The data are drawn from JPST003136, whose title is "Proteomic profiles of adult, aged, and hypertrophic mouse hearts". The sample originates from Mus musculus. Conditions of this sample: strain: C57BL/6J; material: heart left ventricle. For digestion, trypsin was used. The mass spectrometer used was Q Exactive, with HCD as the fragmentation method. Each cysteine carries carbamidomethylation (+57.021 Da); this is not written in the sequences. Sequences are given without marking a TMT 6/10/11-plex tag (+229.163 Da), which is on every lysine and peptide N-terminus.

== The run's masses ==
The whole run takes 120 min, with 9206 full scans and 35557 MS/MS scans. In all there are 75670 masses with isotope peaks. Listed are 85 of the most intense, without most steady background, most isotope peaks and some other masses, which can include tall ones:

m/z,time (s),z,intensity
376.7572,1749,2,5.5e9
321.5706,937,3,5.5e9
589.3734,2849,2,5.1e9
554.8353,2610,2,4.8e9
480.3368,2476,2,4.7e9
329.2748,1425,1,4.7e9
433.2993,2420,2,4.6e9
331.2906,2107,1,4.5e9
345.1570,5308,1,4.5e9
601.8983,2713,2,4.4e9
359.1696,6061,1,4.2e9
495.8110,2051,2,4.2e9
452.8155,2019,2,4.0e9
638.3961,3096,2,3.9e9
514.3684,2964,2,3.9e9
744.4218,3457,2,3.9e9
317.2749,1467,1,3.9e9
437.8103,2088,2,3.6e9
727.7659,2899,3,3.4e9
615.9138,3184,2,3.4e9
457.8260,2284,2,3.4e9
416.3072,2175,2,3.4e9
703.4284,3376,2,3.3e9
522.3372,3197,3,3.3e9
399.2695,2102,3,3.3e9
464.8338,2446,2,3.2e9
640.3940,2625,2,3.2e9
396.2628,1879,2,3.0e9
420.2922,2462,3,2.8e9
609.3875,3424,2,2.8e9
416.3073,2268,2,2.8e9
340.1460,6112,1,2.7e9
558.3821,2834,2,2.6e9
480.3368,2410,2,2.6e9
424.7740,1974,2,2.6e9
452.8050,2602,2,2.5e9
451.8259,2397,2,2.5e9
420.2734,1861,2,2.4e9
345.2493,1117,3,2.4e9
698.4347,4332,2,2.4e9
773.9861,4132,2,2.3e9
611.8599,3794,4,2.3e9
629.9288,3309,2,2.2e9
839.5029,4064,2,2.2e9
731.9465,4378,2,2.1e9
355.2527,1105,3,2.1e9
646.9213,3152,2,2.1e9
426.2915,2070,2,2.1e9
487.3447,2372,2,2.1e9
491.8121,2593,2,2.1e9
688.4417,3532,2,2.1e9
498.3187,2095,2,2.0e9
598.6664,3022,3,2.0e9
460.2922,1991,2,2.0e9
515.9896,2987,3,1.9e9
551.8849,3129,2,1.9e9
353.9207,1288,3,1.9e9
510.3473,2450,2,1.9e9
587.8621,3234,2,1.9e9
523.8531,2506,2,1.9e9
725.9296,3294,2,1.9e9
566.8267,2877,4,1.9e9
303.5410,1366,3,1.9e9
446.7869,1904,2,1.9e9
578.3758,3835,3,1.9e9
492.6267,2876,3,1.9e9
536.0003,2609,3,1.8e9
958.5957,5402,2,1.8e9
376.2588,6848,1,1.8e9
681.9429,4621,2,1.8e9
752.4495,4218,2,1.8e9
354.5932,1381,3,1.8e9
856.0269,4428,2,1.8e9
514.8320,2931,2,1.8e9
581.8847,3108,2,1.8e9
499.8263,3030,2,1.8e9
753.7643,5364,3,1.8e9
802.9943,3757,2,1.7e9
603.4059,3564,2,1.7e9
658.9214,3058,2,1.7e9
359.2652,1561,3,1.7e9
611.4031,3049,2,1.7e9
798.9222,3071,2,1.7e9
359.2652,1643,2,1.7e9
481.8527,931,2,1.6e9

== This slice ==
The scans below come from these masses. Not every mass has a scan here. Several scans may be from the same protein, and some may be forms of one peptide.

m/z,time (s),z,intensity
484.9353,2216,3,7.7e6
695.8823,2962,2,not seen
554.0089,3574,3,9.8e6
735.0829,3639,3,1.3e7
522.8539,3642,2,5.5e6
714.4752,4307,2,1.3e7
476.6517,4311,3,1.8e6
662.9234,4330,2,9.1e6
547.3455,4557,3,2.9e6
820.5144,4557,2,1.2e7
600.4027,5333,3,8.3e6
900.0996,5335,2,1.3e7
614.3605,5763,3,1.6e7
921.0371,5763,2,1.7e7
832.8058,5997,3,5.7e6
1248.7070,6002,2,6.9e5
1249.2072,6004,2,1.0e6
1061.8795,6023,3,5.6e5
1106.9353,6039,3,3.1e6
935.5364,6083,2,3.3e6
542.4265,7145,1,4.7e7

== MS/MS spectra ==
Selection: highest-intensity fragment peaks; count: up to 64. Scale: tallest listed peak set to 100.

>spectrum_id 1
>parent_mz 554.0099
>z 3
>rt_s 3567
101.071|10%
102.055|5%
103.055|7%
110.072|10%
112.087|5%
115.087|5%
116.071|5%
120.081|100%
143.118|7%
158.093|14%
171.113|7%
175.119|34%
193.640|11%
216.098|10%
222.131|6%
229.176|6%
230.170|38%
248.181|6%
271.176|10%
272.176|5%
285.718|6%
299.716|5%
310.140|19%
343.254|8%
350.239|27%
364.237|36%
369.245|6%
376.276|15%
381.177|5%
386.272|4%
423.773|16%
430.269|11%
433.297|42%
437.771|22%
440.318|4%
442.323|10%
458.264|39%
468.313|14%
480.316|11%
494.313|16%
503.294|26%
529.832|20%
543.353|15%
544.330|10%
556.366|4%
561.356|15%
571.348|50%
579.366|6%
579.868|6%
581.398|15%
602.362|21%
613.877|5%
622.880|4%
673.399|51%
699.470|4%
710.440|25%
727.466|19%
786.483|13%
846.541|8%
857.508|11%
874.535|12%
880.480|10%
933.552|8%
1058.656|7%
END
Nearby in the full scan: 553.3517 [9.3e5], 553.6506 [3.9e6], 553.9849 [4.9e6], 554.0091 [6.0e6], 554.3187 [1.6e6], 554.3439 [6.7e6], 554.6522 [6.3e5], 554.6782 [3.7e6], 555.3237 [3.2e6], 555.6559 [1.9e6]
Ions assigned:
| m/z | ion |
|---|---|
| 175.119 | y(1) |
| 503.294 | y(4) |
| 602.362 | y(5) |
| 673.399 | y(6) |
| 786.483 | y(7) |
| 933.552 | y(8) |
| 386.272 | b(1) |
| 193.640 | b(1)(2+) |
| 299.716 | b(3)(2+) |
| 727.466 | b(4) |
| 364.237 | b(4)(2+) |
| 874.535 | b(5) |
| 437.771 | b(5)(2+) |
| 494.313 | b(6)(2+) |
| 1058.656 | b(7) |
| 529.832 | b(7)(2+) |
| 579.366 | b(8)(2+) |
| 622.880 | b(9)(2+) |
| 158.093 | y(1)-NH3 |
| 271.176 | y(2)-NH3 |
| 468.313 | b(2)-NH3 |
| 581.398 | b(3)-NH3 |
| 710.440 | b(4)-NH3 |
| 857.508 | b(5)-NH3 |
| 613.877 | b(9)-H2O(2+) |
| 699.470 | a(4) |
| 846.541 | a(5) |
| 143.118 | internal AV-CO |
| 171.113 | internal AV |
| 216.098 | internal SQ |
| 101.071 | imm(Q) |
| 102.055 | imm(E) |
| 112.087 | imm(R-NH3) |
| 120.081 | imm(F) |
| 230.170 | cleaved tag |
| 579.868 | b(8)(2+) isotope |
Assignment: RVLEFIAVSQLR, almost certain

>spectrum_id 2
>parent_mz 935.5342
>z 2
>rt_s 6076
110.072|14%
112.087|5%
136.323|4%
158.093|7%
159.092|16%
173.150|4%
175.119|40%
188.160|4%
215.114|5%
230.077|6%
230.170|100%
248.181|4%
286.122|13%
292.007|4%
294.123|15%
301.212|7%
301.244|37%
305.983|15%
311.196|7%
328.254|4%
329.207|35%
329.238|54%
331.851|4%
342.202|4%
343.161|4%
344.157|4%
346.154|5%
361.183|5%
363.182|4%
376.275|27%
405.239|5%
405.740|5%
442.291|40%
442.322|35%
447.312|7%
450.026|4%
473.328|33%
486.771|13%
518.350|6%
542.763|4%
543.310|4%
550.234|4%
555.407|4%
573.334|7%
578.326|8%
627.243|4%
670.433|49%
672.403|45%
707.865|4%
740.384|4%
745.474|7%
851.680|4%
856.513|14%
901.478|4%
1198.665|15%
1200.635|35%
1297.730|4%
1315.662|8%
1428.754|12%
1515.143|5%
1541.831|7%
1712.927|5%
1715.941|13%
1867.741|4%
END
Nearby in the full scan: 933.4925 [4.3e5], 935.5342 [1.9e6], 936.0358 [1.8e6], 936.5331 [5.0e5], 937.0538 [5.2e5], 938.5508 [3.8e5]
Ions assigned:
| m/z | ion |
|---|---|
| 175.119 | y(1) |
| 361.183 | y(3) |
| 573.334 | y(5) |
| 672.403 | y(6) |
| 901.478 | y(8) |
| 1200.635 | y(10) |
| 1315.662 | y(11) |
| 1428.754 | y(12) |
| 1541.831 | y(13) |
| 329.238 | b(1) |
| 442.322 | b(2) |
| 555.407 | b(3) |
| 670.433 | b(4) |
| 856.513 | b(5) |
| 1198.665 | b(8) |
| 1297.730 | b(9) |
| 158.093 | y(1)-NH3 |
| 344.157 | y(3)-NH3 |
| 301.244 | a(1) |
| 230.077 | internal ND |
| 342.202 | internal LID |
| 343.161 | internal IND |
| 112.087 | imm(R-NH3) |
| 159.092 | imm(W) |
| 230.170 | cleaved tag |
Assignment: VLIDWINDVLVGER, almost certain

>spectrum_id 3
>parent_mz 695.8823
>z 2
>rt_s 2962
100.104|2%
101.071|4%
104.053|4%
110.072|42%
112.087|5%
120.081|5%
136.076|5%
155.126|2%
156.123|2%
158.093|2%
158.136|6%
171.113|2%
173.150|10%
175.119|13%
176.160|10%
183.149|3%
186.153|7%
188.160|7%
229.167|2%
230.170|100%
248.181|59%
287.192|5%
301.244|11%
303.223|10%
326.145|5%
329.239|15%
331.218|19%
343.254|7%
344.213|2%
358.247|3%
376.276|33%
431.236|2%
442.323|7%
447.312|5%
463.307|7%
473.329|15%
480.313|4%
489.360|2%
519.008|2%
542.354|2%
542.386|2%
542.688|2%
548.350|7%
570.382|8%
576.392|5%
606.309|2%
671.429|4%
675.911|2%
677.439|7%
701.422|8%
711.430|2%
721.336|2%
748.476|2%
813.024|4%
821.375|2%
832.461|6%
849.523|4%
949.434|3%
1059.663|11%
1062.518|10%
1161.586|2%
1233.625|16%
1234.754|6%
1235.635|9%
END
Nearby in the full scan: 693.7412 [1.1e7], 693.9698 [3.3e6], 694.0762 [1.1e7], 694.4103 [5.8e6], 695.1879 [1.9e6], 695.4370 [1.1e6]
Ions assigned:
| m/z | ion |
|---|---|
| 175.119 | y(1) |
| 431.236 | y(4) |
| 821.375 | y(7) |
| 949.434 | y(8) |
| 1062.518 | y(9) |
| 329.239 | b(1) |
| 442.323 | b(2) |
| 570.382 | b(3) |
| 701.422 | b(4) |
| 832.461 | b(5) |
| 158.093 | y(1)-NH3 |
| 301.244 | a(1) |
| 542.386 | a(3) |
| 101.071 | imm(Q) |
| 104.053 | imm(M) |
| 112.087 | imm(R-NH3) |
| 230.170 | cleaved tag |
Assignment: VLQMMQAGQR, almost certain

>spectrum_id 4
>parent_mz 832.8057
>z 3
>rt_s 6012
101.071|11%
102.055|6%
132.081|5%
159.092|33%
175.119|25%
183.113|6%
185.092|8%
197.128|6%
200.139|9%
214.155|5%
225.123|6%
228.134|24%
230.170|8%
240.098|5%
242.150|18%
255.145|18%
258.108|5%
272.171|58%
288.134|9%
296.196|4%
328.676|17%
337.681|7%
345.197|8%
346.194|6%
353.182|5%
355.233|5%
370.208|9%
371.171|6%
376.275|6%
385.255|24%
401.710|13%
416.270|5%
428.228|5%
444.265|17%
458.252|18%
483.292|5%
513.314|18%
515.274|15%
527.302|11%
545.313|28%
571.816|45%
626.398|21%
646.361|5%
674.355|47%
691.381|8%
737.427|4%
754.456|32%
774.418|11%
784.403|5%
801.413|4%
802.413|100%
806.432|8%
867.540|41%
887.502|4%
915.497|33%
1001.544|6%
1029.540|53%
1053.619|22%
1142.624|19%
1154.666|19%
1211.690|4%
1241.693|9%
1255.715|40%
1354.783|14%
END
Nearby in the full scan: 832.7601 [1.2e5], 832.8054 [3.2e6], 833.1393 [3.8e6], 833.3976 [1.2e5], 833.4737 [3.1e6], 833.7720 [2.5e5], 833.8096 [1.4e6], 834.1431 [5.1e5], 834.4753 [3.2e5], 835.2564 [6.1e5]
Ions assigned:
| m/z | ion |
|---|---|
| 175.119 | y(1) |
| 272.171 | y(2) |
| 385.255 | y(3) |
| 513.314 | y(4) |
| 626.398 | y(5) |
| 754.456 | y(6) |
| 867.540 | y(7) |
| 1053.619 | y(8) |
| 1154.666 | y(9) |
| 1255.715 | y(10) |
| 1354.783 | y(11) |
| 345.197 | b(1) |
| 444.265 | b(2) |
| 545.313 | b(3) |
| 674.355 | b(4) |
| 802.413 | b(5) |
| 915.497 | b(6) |
| 1029.540 | b(7) |
| 1142.624 | b(8) |
| 1241.693 | b(9) |
| 255.145 | y(2)-NH3 |
| 737.427 | y(6)-NH3 |
| 527.302 | b(3)-H2O |
| 784.403 | b(5)-H2O |
| 416.270 | a(2) |
| 646.361 | a(4) |
| 774.418 | a(5) |
| 887.502 | a(6) |
| 1001.544 | a(7) |
| 200.139 | internal LN-CO |
| 214.155 | internal QL-CO |
| 228.134 | internal LN |
| 240.098 | internal EQ-H2O |
| 242.150 | internal QL |
| 258.108 | internal EQ |
| 288.134 | internal TW |
| 355.233 | internal LQL |
| 370.208 | internal QLQ |
| 428.228 | internal WLQ |
| 483.292 | internal LQLQ |
| 101.071 | imm(Q) |
| 102.055 | imm(E) |
| 159.092 | imm(W) |
| 230.170 | cleaved tag |
Assignment: DVTEQLNLVTTWLQLQIPR, almost certain

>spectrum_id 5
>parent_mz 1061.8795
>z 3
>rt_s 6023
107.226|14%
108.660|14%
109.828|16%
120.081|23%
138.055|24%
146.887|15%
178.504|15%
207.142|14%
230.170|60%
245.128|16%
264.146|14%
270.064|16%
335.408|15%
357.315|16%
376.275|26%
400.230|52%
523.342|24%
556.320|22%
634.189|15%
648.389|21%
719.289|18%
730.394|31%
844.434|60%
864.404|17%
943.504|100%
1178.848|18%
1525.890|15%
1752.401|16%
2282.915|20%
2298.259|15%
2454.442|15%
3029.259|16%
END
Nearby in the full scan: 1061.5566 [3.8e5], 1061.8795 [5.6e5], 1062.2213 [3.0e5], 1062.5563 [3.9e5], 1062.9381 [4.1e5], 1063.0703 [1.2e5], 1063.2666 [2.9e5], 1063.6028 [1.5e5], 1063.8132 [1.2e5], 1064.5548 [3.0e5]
Ions assigned:
| m/z | ion |
|---|---|
| 400.230 | y(4) |
| 556.320 | y(6) |
| 730.394 | b(6) |
| 844.434 | b(7) |
| 943.504 | b(8) |
| 120.081 | imm(F) |
| 230.170 | cleaved tag |
Assignment: ATAGEANVPFITVSGSEFLEMFVGVGPAR at M+1, about even

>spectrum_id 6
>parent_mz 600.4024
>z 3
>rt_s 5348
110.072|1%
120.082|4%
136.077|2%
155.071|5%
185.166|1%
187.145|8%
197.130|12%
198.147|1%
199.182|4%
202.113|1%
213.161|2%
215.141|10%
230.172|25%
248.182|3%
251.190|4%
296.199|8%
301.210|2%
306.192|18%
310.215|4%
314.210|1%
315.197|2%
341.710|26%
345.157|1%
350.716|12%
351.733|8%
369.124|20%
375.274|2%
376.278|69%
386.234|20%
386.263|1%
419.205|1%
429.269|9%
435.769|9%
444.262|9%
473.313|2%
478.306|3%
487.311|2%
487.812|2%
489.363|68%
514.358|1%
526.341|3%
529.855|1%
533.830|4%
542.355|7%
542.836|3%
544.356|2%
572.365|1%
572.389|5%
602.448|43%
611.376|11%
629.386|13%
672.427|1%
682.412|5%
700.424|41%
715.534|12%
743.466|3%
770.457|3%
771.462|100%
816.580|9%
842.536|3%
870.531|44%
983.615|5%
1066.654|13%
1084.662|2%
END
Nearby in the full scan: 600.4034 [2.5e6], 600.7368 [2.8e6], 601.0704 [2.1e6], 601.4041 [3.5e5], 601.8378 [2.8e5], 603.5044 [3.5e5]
Ions assigned:
| m/z | ion |
|---|---|
| 376.278 | y(1) |
| 489.363 | y(2) |
| 602.448 | y(3) |
| 715.534 | y(4) |
| 816.580 | y(5) |
| 301.210 | b(1) |
| 429.269 | b(2) |
| 542.355 | b(3) |
| 629.386 | b(4) |
| 700.424 | b(5) |
| 771.462 | b(6) |
| 870.531 | b(7) |
| 983.615 | b(8) |
| 1084.662 | b(9) |
| 611.376 | b(4)-H2O |
| 682.412 | b(5)-H2O |
| 1066.654 | b(9)-H2O |
| 514.358 | a(3) |
| 672.427 | a(5) |
| 743.466 | a(6) |
| 842.536 | a(7) |
| 185.166 | internal VL-CO |
| 187.145 | internal LT-CO |
| 197.130 | internal LT-H2O |
| 213.161 | internal VL |
| 215.141 | internal LT |
| 296.199 | internal VLT-H2O |
| 314.210 | internal VLT |
| 230.172 | cleaved tag |
Assignment: AQLSAAVLTLLIK, highly likely

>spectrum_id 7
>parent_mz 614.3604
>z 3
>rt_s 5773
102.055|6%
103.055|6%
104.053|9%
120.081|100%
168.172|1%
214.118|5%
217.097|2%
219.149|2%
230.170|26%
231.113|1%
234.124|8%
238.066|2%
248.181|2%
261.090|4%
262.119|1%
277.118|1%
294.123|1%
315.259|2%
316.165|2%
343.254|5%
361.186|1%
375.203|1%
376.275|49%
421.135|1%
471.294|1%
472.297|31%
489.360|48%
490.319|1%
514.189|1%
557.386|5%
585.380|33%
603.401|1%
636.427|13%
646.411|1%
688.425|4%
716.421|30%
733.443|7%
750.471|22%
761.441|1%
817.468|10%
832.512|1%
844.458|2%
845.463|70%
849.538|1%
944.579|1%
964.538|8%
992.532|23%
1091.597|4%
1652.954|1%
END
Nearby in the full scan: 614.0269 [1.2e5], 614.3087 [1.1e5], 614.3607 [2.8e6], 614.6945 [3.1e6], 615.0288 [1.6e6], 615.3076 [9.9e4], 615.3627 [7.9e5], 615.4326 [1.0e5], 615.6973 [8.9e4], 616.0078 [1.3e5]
Ions assigned:
| m/z | ion |
|---|---|
| 376.275 | y(1) |
| 489.360 | y(2) |
| 636.427 | y(3) |
| 750.471 | y(4) |
| 849.538 | y(5) |
| 343.254 | b(1) |
| 472.297 | b(2) |
| 585.380 | b(3) |
| 716.421 | b(4) |
| 845.463 | b(5) |
| 992.532 | b(6) |
| 1091.597 | b(7) |
| 733.443 | y(4)-NH3 |
| 832.512 | y(5)-NH3 |
| 315.259 | a(1) |
| 557.386 | a(3) |
| 688.425 | a(4) |
| 817.468 | a(5) |
| 964.538 | a(6) |
| 214.118 | internal VN |
| 234.124 | internal NF-CO |
| 261.090 | internal ME |
| 262.119 | internal NF |
| 277.118 | internal EF |
| 361.186 | internal FVN |
| 375.203 | internal NFL |
| 102.055 | imm(E) |
| 104.053 | imm(M) |
| 120.081 | imm(F) |
| 230.170 | cleaved tag |
Assignment: LEIMEFVNFLK, almost certain

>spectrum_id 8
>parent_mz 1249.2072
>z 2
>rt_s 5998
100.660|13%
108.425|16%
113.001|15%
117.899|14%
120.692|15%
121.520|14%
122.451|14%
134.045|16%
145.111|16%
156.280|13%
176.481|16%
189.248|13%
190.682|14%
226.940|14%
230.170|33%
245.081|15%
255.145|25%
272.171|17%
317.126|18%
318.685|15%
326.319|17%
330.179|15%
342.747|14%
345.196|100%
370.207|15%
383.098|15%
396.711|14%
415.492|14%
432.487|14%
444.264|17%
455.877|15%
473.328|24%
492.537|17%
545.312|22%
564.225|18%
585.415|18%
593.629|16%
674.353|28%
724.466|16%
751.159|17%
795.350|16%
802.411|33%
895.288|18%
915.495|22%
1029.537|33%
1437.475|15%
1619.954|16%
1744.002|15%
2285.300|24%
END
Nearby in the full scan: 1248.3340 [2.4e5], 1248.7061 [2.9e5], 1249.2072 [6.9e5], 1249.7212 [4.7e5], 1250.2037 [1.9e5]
Ions assigned:
| m/z | ion |
|---|---|
| 272.171 | y(2) |
| 345.196 | b(1) |
| 444.264 | b(2) |
| 545.312 | b(3) |
| 674.353 | b(4) |
| 802.411 | b(5) |
| 915.495 | b(6) |
| 1029.537 | b(7) |
| 255.145 | y(2)-NH3 |
| 370.207 | internal QLQ |
| 230.170 | cleaved tag |
Assignment: DVTEQLNLVTTWLQLQIPR at M+1, highly likely

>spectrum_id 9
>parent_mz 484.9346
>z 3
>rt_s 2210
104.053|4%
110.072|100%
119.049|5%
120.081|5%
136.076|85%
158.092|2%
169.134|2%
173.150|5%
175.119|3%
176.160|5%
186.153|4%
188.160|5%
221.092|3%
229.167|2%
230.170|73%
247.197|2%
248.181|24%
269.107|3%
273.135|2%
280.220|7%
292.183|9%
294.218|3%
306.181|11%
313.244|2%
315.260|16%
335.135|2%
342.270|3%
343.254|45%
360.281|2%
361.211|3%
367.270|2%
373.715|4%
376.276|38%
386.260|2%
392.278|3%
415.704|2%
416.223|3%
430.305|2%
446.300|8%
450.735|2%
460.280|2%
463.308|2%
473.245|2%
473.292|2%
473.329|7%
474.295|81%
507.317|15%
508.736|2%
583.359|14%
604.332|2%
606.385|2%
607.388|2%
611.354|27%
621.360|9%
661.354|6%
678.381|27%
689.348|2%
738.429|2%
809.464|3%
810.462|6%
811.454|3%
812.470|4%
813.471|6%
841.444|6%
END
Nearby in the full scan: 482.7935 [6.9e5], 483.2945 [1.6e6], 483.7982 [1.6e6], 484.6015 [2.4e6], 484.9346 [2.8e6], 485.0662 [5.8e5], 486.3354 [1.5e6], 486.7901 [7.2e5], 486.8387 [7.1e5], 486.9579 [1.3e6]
Ions assigned: no ion series assigned
Assignment: no peptide assigned

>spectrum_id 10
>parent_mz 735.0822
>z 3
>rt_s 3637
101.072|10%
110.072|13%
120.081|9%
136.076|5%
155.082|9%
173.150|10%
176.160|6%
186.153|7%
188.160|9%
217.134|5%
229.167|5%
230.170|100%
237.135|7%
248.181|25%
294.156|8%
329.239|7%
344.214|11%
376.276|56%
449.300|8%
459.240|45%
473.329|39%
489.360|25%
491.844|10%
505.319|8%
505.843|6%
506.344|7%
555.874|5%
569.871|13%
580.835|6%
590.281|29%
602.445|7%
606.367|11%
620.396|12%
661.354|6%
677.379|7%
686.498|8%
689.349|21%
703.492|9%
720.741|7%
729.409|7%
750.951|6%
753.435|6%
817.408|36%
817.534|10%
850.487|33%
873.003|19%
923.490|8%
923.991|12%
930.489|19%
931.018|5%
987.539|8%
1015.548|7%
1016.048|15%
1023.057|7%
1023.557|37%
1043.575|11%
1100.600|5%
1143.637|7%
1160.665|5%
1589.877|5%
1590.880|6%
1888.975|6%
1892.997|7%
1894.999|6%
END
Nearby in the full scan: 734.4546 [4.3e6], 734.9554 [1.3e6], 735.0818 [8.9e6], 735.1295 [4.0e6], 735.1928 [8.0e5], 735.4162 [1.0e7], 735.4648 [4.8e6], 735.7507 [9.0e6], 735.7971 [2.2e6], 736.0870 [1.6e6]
Ions assigned:
| m/z | ion |
|---|---|
| 376.276 | y(1) |
| 505.319 | y(2) |
| 606.367 | y(3) |
| 753.435 | y(4) |
| 850.487 | y(5) |
| 1160.665 | y(8) |
| 580.835 | y(8)(2+) |
| 873.003 | y(13)(2+) |
| 344.214 | b(1) |
| 459.240 | b(2) |
| 590.281 | b(3) |
| 689.349 | b(4) |
| 817.408 | b(5) |
| 930.489 | b(6) |
| 1043.575 | b(7) |
| 1100.600 | b(8) |
| 677.379 | b(10)(2+) |
| 1143.637 | y(8)-NH3 |
| 661.354 | a(4) |
| 729.409 | prec-NH3(3+) |
| 101.072 | imm(Q) |
| 120.081 | imm(F) |
| 230.170 | cleaved tag |
Assignment: NDMVQLLGPRPFTEK, almost certain

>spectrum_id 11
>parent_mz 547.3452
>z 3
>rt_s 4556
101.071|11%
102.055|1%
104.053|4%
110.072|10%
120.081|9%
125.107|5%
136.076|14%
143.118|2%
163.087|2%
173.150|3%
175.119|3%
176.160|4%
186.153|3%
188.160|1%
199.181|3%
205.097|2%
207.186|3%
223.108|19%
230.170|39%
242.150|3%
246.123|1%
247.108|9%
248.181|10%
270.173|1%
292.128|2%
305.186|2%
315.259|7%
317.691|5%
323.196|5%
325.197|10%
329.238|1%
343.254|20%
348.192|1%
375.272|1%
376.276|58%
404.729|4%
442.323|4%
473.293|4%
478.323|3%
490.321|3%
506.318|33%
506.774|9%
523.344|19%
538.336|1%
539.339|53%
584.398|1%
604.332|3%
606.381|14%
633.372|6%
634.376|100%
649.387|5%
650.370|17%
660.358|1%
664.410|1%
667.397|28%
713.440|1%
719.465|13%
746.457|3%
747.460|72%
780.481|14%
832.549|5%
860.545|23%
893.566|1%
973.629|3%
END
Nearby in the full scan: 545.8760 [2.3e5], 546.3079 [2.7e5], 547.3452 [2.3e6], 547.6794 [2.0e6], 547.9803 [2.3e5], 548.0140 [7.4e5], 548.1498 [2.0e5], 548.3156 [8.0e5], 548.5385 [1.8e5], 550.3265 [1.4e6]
Ions assigned:
| m/z | ion |
|---|---|
| 376.276 | y(1) |
| 539.339 | y(2) |
| 270.173 | y(2)(2+) |
| 667.397 | y(3) |
| 780.481 | y(4) |
| 893.566 | y(5) |
| 649.387 | y(8)(2+) |
| 343.254 | b(1) |
| 506.318 | b(2) |
| 634.376 | b(3) |
| 747.460 | b(4) |
| 860.545 | b(5) |
| 973.629 | b(6) |
| 650.370 | y(3)-NH3 |
| 315.259 | a(1) |
| 478.323 | a(2) |
| 606.381 | a(3) |
| 719.465 | a(4) |
| 832.549 | a(5) |
| 242.150 | internal QL |
| 292.128 | internal YQ |
| 101.071 | imm(Q) |
| 136.076 | imm(Y) |
| 230.170 | cleaved tag |
Assignment: LYQLLIQYK, almost certain

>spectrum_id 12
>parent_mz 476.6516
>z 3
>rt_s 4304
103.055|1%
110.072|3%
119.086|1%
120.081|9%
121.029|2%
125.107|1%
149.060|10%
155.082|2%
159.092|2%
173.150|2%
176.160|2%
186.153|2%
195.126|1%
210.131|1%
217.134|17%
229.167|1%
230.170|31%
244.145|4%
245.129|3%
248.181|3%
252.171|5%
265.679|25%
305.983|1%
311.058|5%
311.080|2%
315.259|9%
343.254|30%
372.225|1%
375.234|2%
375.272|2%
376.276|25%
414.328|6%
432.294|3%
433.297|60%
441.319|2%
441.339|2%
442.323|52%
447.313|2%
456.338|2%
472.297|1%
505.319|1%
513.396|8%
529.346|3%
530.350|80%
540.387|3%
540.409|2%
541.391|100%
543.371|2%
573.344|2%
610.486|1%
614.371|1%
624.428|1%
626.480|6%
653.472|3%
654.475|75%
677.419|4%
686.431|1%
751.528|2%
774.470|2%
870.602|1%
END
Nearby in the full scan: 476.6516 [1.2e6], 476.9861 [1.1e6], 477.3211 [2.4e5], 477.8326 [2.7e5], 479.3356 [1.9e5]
Ions assigned:
| m/z | ion |
|---|---|
| 376.276 | y(1) |
| 433.297 | y(2) |
| 530.350 | y(3) |
| 265.679 | y(3)(2+) |
| 677.419 | y(4) |
| 774.470 | y(5) |
| 343.254 | b(1) |
| 442.323 | b(2) |
| 541.391 | b(3) |
| 654.475 | b(4) |
| 751.528 | b(5) |
| 315.259 | a(1) |
| 414.328 | a(2) |
| 513.396 | a(3) |
| 626.480 | a(4) |
| 155.082 | internal PG |
| 217.134 | internal PF-CO |
| 245.129 | internal PF |
| 120.081 | imm(F) |
| 230.170 | cleaved tag |
Assignment: LVVLPFPGK, almost certain

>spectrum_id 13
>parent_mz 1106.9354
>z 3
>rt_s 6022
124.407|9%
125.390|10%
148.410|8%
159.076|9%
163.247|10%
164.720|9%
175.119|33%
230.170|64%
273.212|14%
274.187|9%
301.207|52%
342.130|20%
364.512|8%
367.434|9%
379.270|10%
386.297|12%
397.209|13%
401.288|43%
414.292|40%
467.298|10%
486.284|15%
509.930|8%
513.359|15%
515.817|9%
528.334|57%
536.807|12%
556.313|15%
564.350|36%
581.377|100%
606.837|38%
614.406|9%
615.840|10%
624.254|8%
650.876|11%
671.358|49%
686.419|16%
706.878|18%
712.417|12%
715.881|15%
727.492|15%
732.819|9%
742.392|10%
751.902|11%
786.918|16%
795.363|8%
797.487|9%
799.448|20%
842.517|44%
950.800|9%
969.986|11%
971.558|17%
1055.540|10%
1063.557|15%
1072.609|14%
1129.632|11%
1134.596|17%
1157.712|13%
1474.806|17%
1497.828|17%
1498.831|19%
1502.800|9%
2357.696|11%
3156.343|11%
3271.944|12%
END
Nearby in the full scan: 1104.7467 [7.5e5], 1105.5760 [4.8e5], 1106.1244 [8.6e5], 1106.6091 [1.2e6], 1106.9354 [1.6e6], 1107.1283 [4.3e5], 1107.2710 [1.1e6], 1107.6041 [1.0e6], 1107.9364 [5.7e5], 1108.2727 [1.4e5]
Ions assigned: no ion series assigned
Assignment: no confident match

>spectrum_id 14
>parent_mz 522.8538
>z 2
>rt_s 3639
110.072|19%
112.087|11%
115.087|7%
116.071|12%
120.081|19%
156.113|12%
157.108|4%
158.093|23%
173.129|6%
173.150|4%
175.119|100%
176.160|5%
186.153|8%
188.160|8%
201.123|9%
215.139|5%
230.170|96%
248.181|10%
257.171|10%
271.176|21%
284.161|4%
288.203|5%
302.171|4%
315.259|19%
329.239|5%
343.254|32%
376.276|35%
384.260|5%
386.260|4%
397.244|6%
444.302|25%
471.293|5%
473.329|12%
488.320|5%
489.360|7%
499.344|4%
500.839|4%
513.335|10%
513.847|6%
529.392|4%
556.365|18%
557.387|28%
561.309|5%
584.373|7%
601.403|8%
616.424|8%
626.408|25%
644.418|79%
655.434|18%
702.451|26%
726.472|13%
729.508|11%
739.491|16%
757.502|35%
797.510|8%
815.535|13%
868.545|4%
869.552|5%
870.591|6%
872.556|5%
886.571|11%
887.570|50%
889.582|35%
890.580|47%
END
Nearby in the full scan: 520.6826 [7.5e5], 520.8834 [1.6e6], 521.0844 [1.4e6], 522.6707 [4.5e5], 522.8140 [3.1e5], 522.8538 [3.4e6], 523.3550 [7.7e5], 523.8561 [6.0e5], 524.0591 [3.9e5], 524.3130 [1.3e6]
Ions assigned:
| m/z | ion |
|---|---|
| 175.119 | y(1) |
| 288.203 | y(2) |
| 488.320 | y(4) |
| 601.403 | y(5) |
| 702.451 | y(6) |
| 343.254 | b(1) |
| 444.302 | b(2) |
| 557.387 | b(3) |
| 644.418 | b(4) |
| 757.502 | b(5) |
| 870.591 | b(6) |
| 157.108 | y(1)-H2O |
| 158.093 | y(1)-NH3 |
| 271.176 | y(2)-NH3 |
| 384.260 | y(3)-NH3 |
| 471.293 | y(4)-NH3 |
| 584.373 | y(5)-NH3 |
| 626.408 | b(4)-H2O |
| 739.491 | b(5)-H2O |
| 315.259 | a(1) |
| 529.392 | a(3) |
| 616.424 | a(4) |
| 729.508 | a(5) |
| 513.847 | prec-H2O(2+) |
| 173.129 | internal LS-CO |
| 201.123 | internal LS |
| 215.139 | internal TL |
| 284.161 | internal TLS-H2O |
| 302.171 | internal TLS |
| 112.087 | imm(R-NH3) |
| 230.170 | cleaved tag |
Assignment: LTLSLLR, about even; LTISLLR, about even

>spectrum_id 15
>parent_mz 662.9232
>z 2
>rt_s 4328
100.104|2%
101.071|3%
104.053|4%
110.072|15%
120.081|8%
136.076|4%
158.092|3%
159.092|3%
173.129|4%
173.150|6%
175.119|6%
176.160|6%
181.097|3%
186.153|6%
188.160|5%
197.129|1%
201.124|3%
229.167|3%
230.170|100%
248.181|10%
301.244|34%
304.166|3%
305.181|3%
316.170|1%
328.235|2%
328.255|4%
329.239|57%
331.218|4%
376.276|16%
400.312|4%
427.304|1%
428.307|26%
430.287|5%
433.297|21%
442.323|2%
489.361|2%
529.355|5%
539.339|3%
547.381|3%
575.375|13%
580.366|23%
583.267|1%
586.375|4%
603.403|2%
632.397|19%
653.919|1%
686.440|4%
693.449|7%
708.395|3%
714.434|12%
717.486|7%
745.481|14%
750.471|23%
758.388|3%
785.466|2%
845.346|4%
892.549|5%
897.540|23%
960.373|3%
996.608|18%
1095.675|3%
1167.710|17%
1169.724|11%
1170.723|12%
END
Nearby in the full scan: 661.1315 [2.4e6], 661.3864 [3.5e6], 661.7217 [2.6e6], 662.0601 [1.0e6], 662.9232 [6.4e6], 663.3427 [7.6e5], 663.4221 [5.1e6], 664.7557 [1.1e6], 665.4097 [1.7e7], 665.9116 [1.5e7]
Ions assigned:
| m/z | ion |
|---|---|
| 376.276 | y(1) |
| 433.297 | y(2) |
| 580.366 | y(3) |
| 693.449 | y(4) |
| 750.471 | y(5) |
| 897.540 | y(6) |
| 996.608 | y(7) |
| 329.239 | b(1) |
| 428.307 | b(2) |
| 575.375 | b(3) |
| 632.397 | b(4) |
| 745.481 | b(5) |
| 892.549 | b(6) |
| 301.244 | a(1) |
| 400.312 | a(2) |
| 547.381 | a(3) |
| 717.486 | a(5) |
| 653.919 | prec-H2O(2+) |
| 304.166 | internal VFG |
| 120.081 | imm(F) |
| 230.170 | cleaved tag |
Assignment: VVFGLFGK, almost certain

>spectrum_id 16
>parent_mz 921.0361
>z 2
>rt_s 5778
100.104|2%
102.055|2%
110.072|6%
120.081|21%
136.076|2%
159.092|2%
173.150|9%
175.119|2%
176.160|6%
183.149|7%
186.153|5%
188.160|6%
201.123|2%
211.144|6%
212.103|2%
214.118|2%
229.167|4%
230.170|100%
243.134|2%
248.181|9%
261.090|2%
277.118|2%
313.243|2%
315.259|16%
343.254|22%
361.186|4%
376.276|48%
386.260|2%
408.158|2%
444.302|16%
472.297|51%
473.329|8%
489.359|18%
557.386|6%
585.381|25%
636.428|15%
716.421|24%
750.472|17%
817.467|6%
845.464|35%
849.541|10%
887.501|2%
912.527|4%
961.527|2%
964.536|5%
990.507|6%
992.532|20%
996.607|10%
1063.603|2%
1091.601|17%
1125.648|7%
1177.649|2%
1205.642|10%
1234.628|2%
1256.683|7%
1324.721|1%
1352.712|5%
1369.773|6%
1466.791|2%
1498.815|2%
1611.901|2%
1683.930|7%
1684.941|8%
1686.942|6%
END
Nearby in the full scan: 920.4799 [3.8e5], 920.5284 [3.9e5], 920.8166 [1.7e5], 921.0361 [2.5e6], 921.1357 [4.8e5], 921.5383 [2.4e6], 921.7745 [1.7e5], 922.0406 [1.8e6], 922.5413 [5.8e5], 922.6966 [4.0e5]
The same neutral mass as scan 7, in a different charge state and at about the same time. Shared peaks include scan 7's b(5), b(6), b(7), y(1), y(2), y(3), y(4) and y(5).
Ions assigned:
| m/z | ion |
|---|---|
| 376.276 | y(1) |
| 489.359 | y(2) |
| 636.428 | y(3) |
| 750.472 | y(4) |
| 849.541 | y(5) |
| 996.607 | y(6) |
| 1125.648 | y(7) |
| 1256.683 | y(8) |
| 1369.773 | y(9) |
| 1498.815 | y(10) |
| 343.254 | b(1) |
| 472.297 | b(2) |
| 585.381 | b(3) |
| 716.421 | b(4) |
| 845.464 | b(5) |
| 992.532 | b(6) |
| 1091.601 | b(7) |
| 1205.642 | b(8) |
| 1352.712 | b(9) |
| 315.259 | a(1) |
| 444.302 | a(2) |
| 557.386 | a(3) |
| 817.467 | a(5) |
| 964.536 | a(6) |
| 1063.603 | a(7) |
| 1177.649 | a(8) |
| 1324.721 | a(9) |
| 912.527 | prec-NH3(2+) |
| 214.118 | internal VN |
| 243.134 | internal EI |
| 261.090 | internal ME |
| 277.118 | internal EF |
| 361.186 | internal FVN |
| 408.158 | internal MEF |
| 102.055 | imm(E) |
| 120.081 | imm(F) |
| 230.170 | cleaved tag |
Assignment: LEIMEFVNFLK, almost certain

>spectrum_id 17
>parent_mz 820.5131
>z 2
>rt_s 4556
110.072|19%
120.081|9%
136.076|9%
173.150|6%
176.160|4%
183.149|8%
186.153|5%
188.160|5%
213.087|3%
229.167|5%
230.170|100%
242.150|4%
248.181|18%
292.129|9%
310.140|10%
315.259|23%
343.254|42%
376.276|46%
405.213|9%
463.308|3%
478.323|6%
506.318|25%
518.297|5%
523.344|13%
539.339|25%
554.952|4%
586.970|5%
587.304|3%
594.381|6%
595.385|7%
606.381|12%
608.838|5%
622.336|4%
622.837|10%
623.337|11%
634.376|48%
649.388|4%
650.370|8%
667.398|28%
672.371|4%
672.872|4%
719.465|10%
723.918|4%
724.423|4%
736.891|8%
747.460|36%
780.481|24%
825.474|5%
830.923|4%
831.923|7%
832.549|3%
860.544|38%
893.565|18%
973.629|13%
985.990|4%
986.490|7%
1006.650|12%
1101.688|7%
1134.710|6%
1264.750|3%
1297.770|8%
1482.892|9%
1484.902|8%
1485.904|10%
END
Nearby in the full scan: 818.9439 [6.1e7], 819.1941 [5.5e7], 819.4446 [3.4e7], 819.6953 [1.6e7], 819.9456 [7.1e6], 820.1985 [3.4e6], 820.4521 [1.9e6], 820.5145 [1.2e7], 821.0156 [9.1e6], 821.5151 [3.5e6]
Same neutral mass as scan 11, in a different charge state and at about the same time. Recurring here: scan 11's b(5), b(6), y(1), y(2), y(3), y(4), y(5) and y(8)(2+).
Ions assigned:
| m/z | ion |
|---|---|
| 376.276 | y(1) |
| 539.339 | y(2) |
| 667.398 | y(3) |
| 780.481 | y(4) |
| 893.565 | y(5) |
| 1006.650 | y(6) |
| 1134.710 | y(7) |
| 1297.770 | y(8) |
| 649.388 | y(8)(2+) |
| 343.254 | b(1) |
| 506.318 | b(2) |
| 634.376 | b(3) |
| 747.460 | b(4) |
| 860.544 | b(5) |
| 973.629 | b(6) |
| 1101.688 | b(7) |
| 1264.750 | b(8) |
| 650.370 | y(3)-NH3 |
| 315.259 | a(1) |
| 478.323 | a(2) |
| 606.381 | a(3) |
| 719.465 | a(4) |
| 832.549 | a(5) |
| 242.150 | internal QL |
| 292.129 | internal YQ |
| 405.213 | internal YQL |
| 518.297 | internal YQLL |
| 136.076 | imm(Y) |
| 230.170 | cleaved tag |
Assignment: LYQLLIQYK, almost certain

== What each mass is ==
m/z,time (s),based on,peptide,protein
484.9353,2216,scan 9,not assigned,-
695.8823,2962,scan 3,VLQMMQAGQR,Lonp1
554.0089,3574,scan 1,RVLEFIAVSQLR,Lonp1
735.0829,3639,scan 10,NDMVQLLGPRPFTEK,Afg3l2
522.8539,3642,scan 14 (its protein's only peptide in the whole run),LTLSLLR (I or L uncertain),Usp40 (or a close relative) (rests on one peptide)
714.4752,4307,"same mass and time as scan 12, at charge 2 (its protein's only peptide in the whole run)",LVVLPFPGK,Fetub (rests on one peptide)
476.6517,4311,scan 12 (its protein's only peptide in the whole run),LVVLPFPGK,Fetub (rests on one peptide)
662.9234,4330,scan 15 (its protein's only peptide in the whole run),VVFGLFGK,Ppib (rests on one peptide)
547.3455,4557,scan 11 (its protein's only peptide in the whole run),LYQLLIQYK,Rmdn1 (rests on one peptide)
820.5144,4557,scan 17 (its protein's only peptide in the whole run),LYQLLIQYK,Rmdn1 (rests on one peptide)
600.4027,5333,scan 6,AQLSAAVLTLLIK,Lonp1
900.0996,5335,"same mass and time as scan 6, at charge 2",AQLSAAVLTLLIK,Lonp1
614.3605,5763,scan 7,LEIMEFVNFLK,Afg3l2 (or a close relative)
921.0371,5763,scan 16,LEIMEFVNFLK,Afg3l2 (or a close relative)
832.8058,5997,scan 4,DVTEQLNLVTTWLQLQIPR,Psme1
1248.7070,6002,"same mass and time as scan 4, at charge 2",DVTEQLNLVTTWLQLQIPR,Psme1
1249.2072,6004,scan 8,DVTEQLNLVTTWLQLQIPR at M+1,Psme1
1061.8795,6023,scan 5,ATAGEANVPFITVSGSEFLEMFVGVGPAR at M+1 (uncertain),"Afg3l2, if the peptide is right"
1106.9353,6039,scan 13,not assigned,-
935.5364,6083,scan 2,VLIDWINDVLVGER,Parva
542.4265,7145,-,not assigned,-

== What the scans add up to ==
- Scans 1, 3 and 6: 3 peptides of Lon protease homolog, mitochondrial (Lonp1, Q8CGK3). These scans cover residues 303-312, 489-500 and 678-690 of its 949 residues.
- Scans 7, 10 and 16: 2 peptides of Mitochondrial inner membrane m-AAA protease component AFG3L2 (Afg3l2, Q8JZQ2). These scans cover residues 317-327 and 738-752 of its 802 residues. 1 of the peptides could also come from a close relative. Scan 5 may belong here too.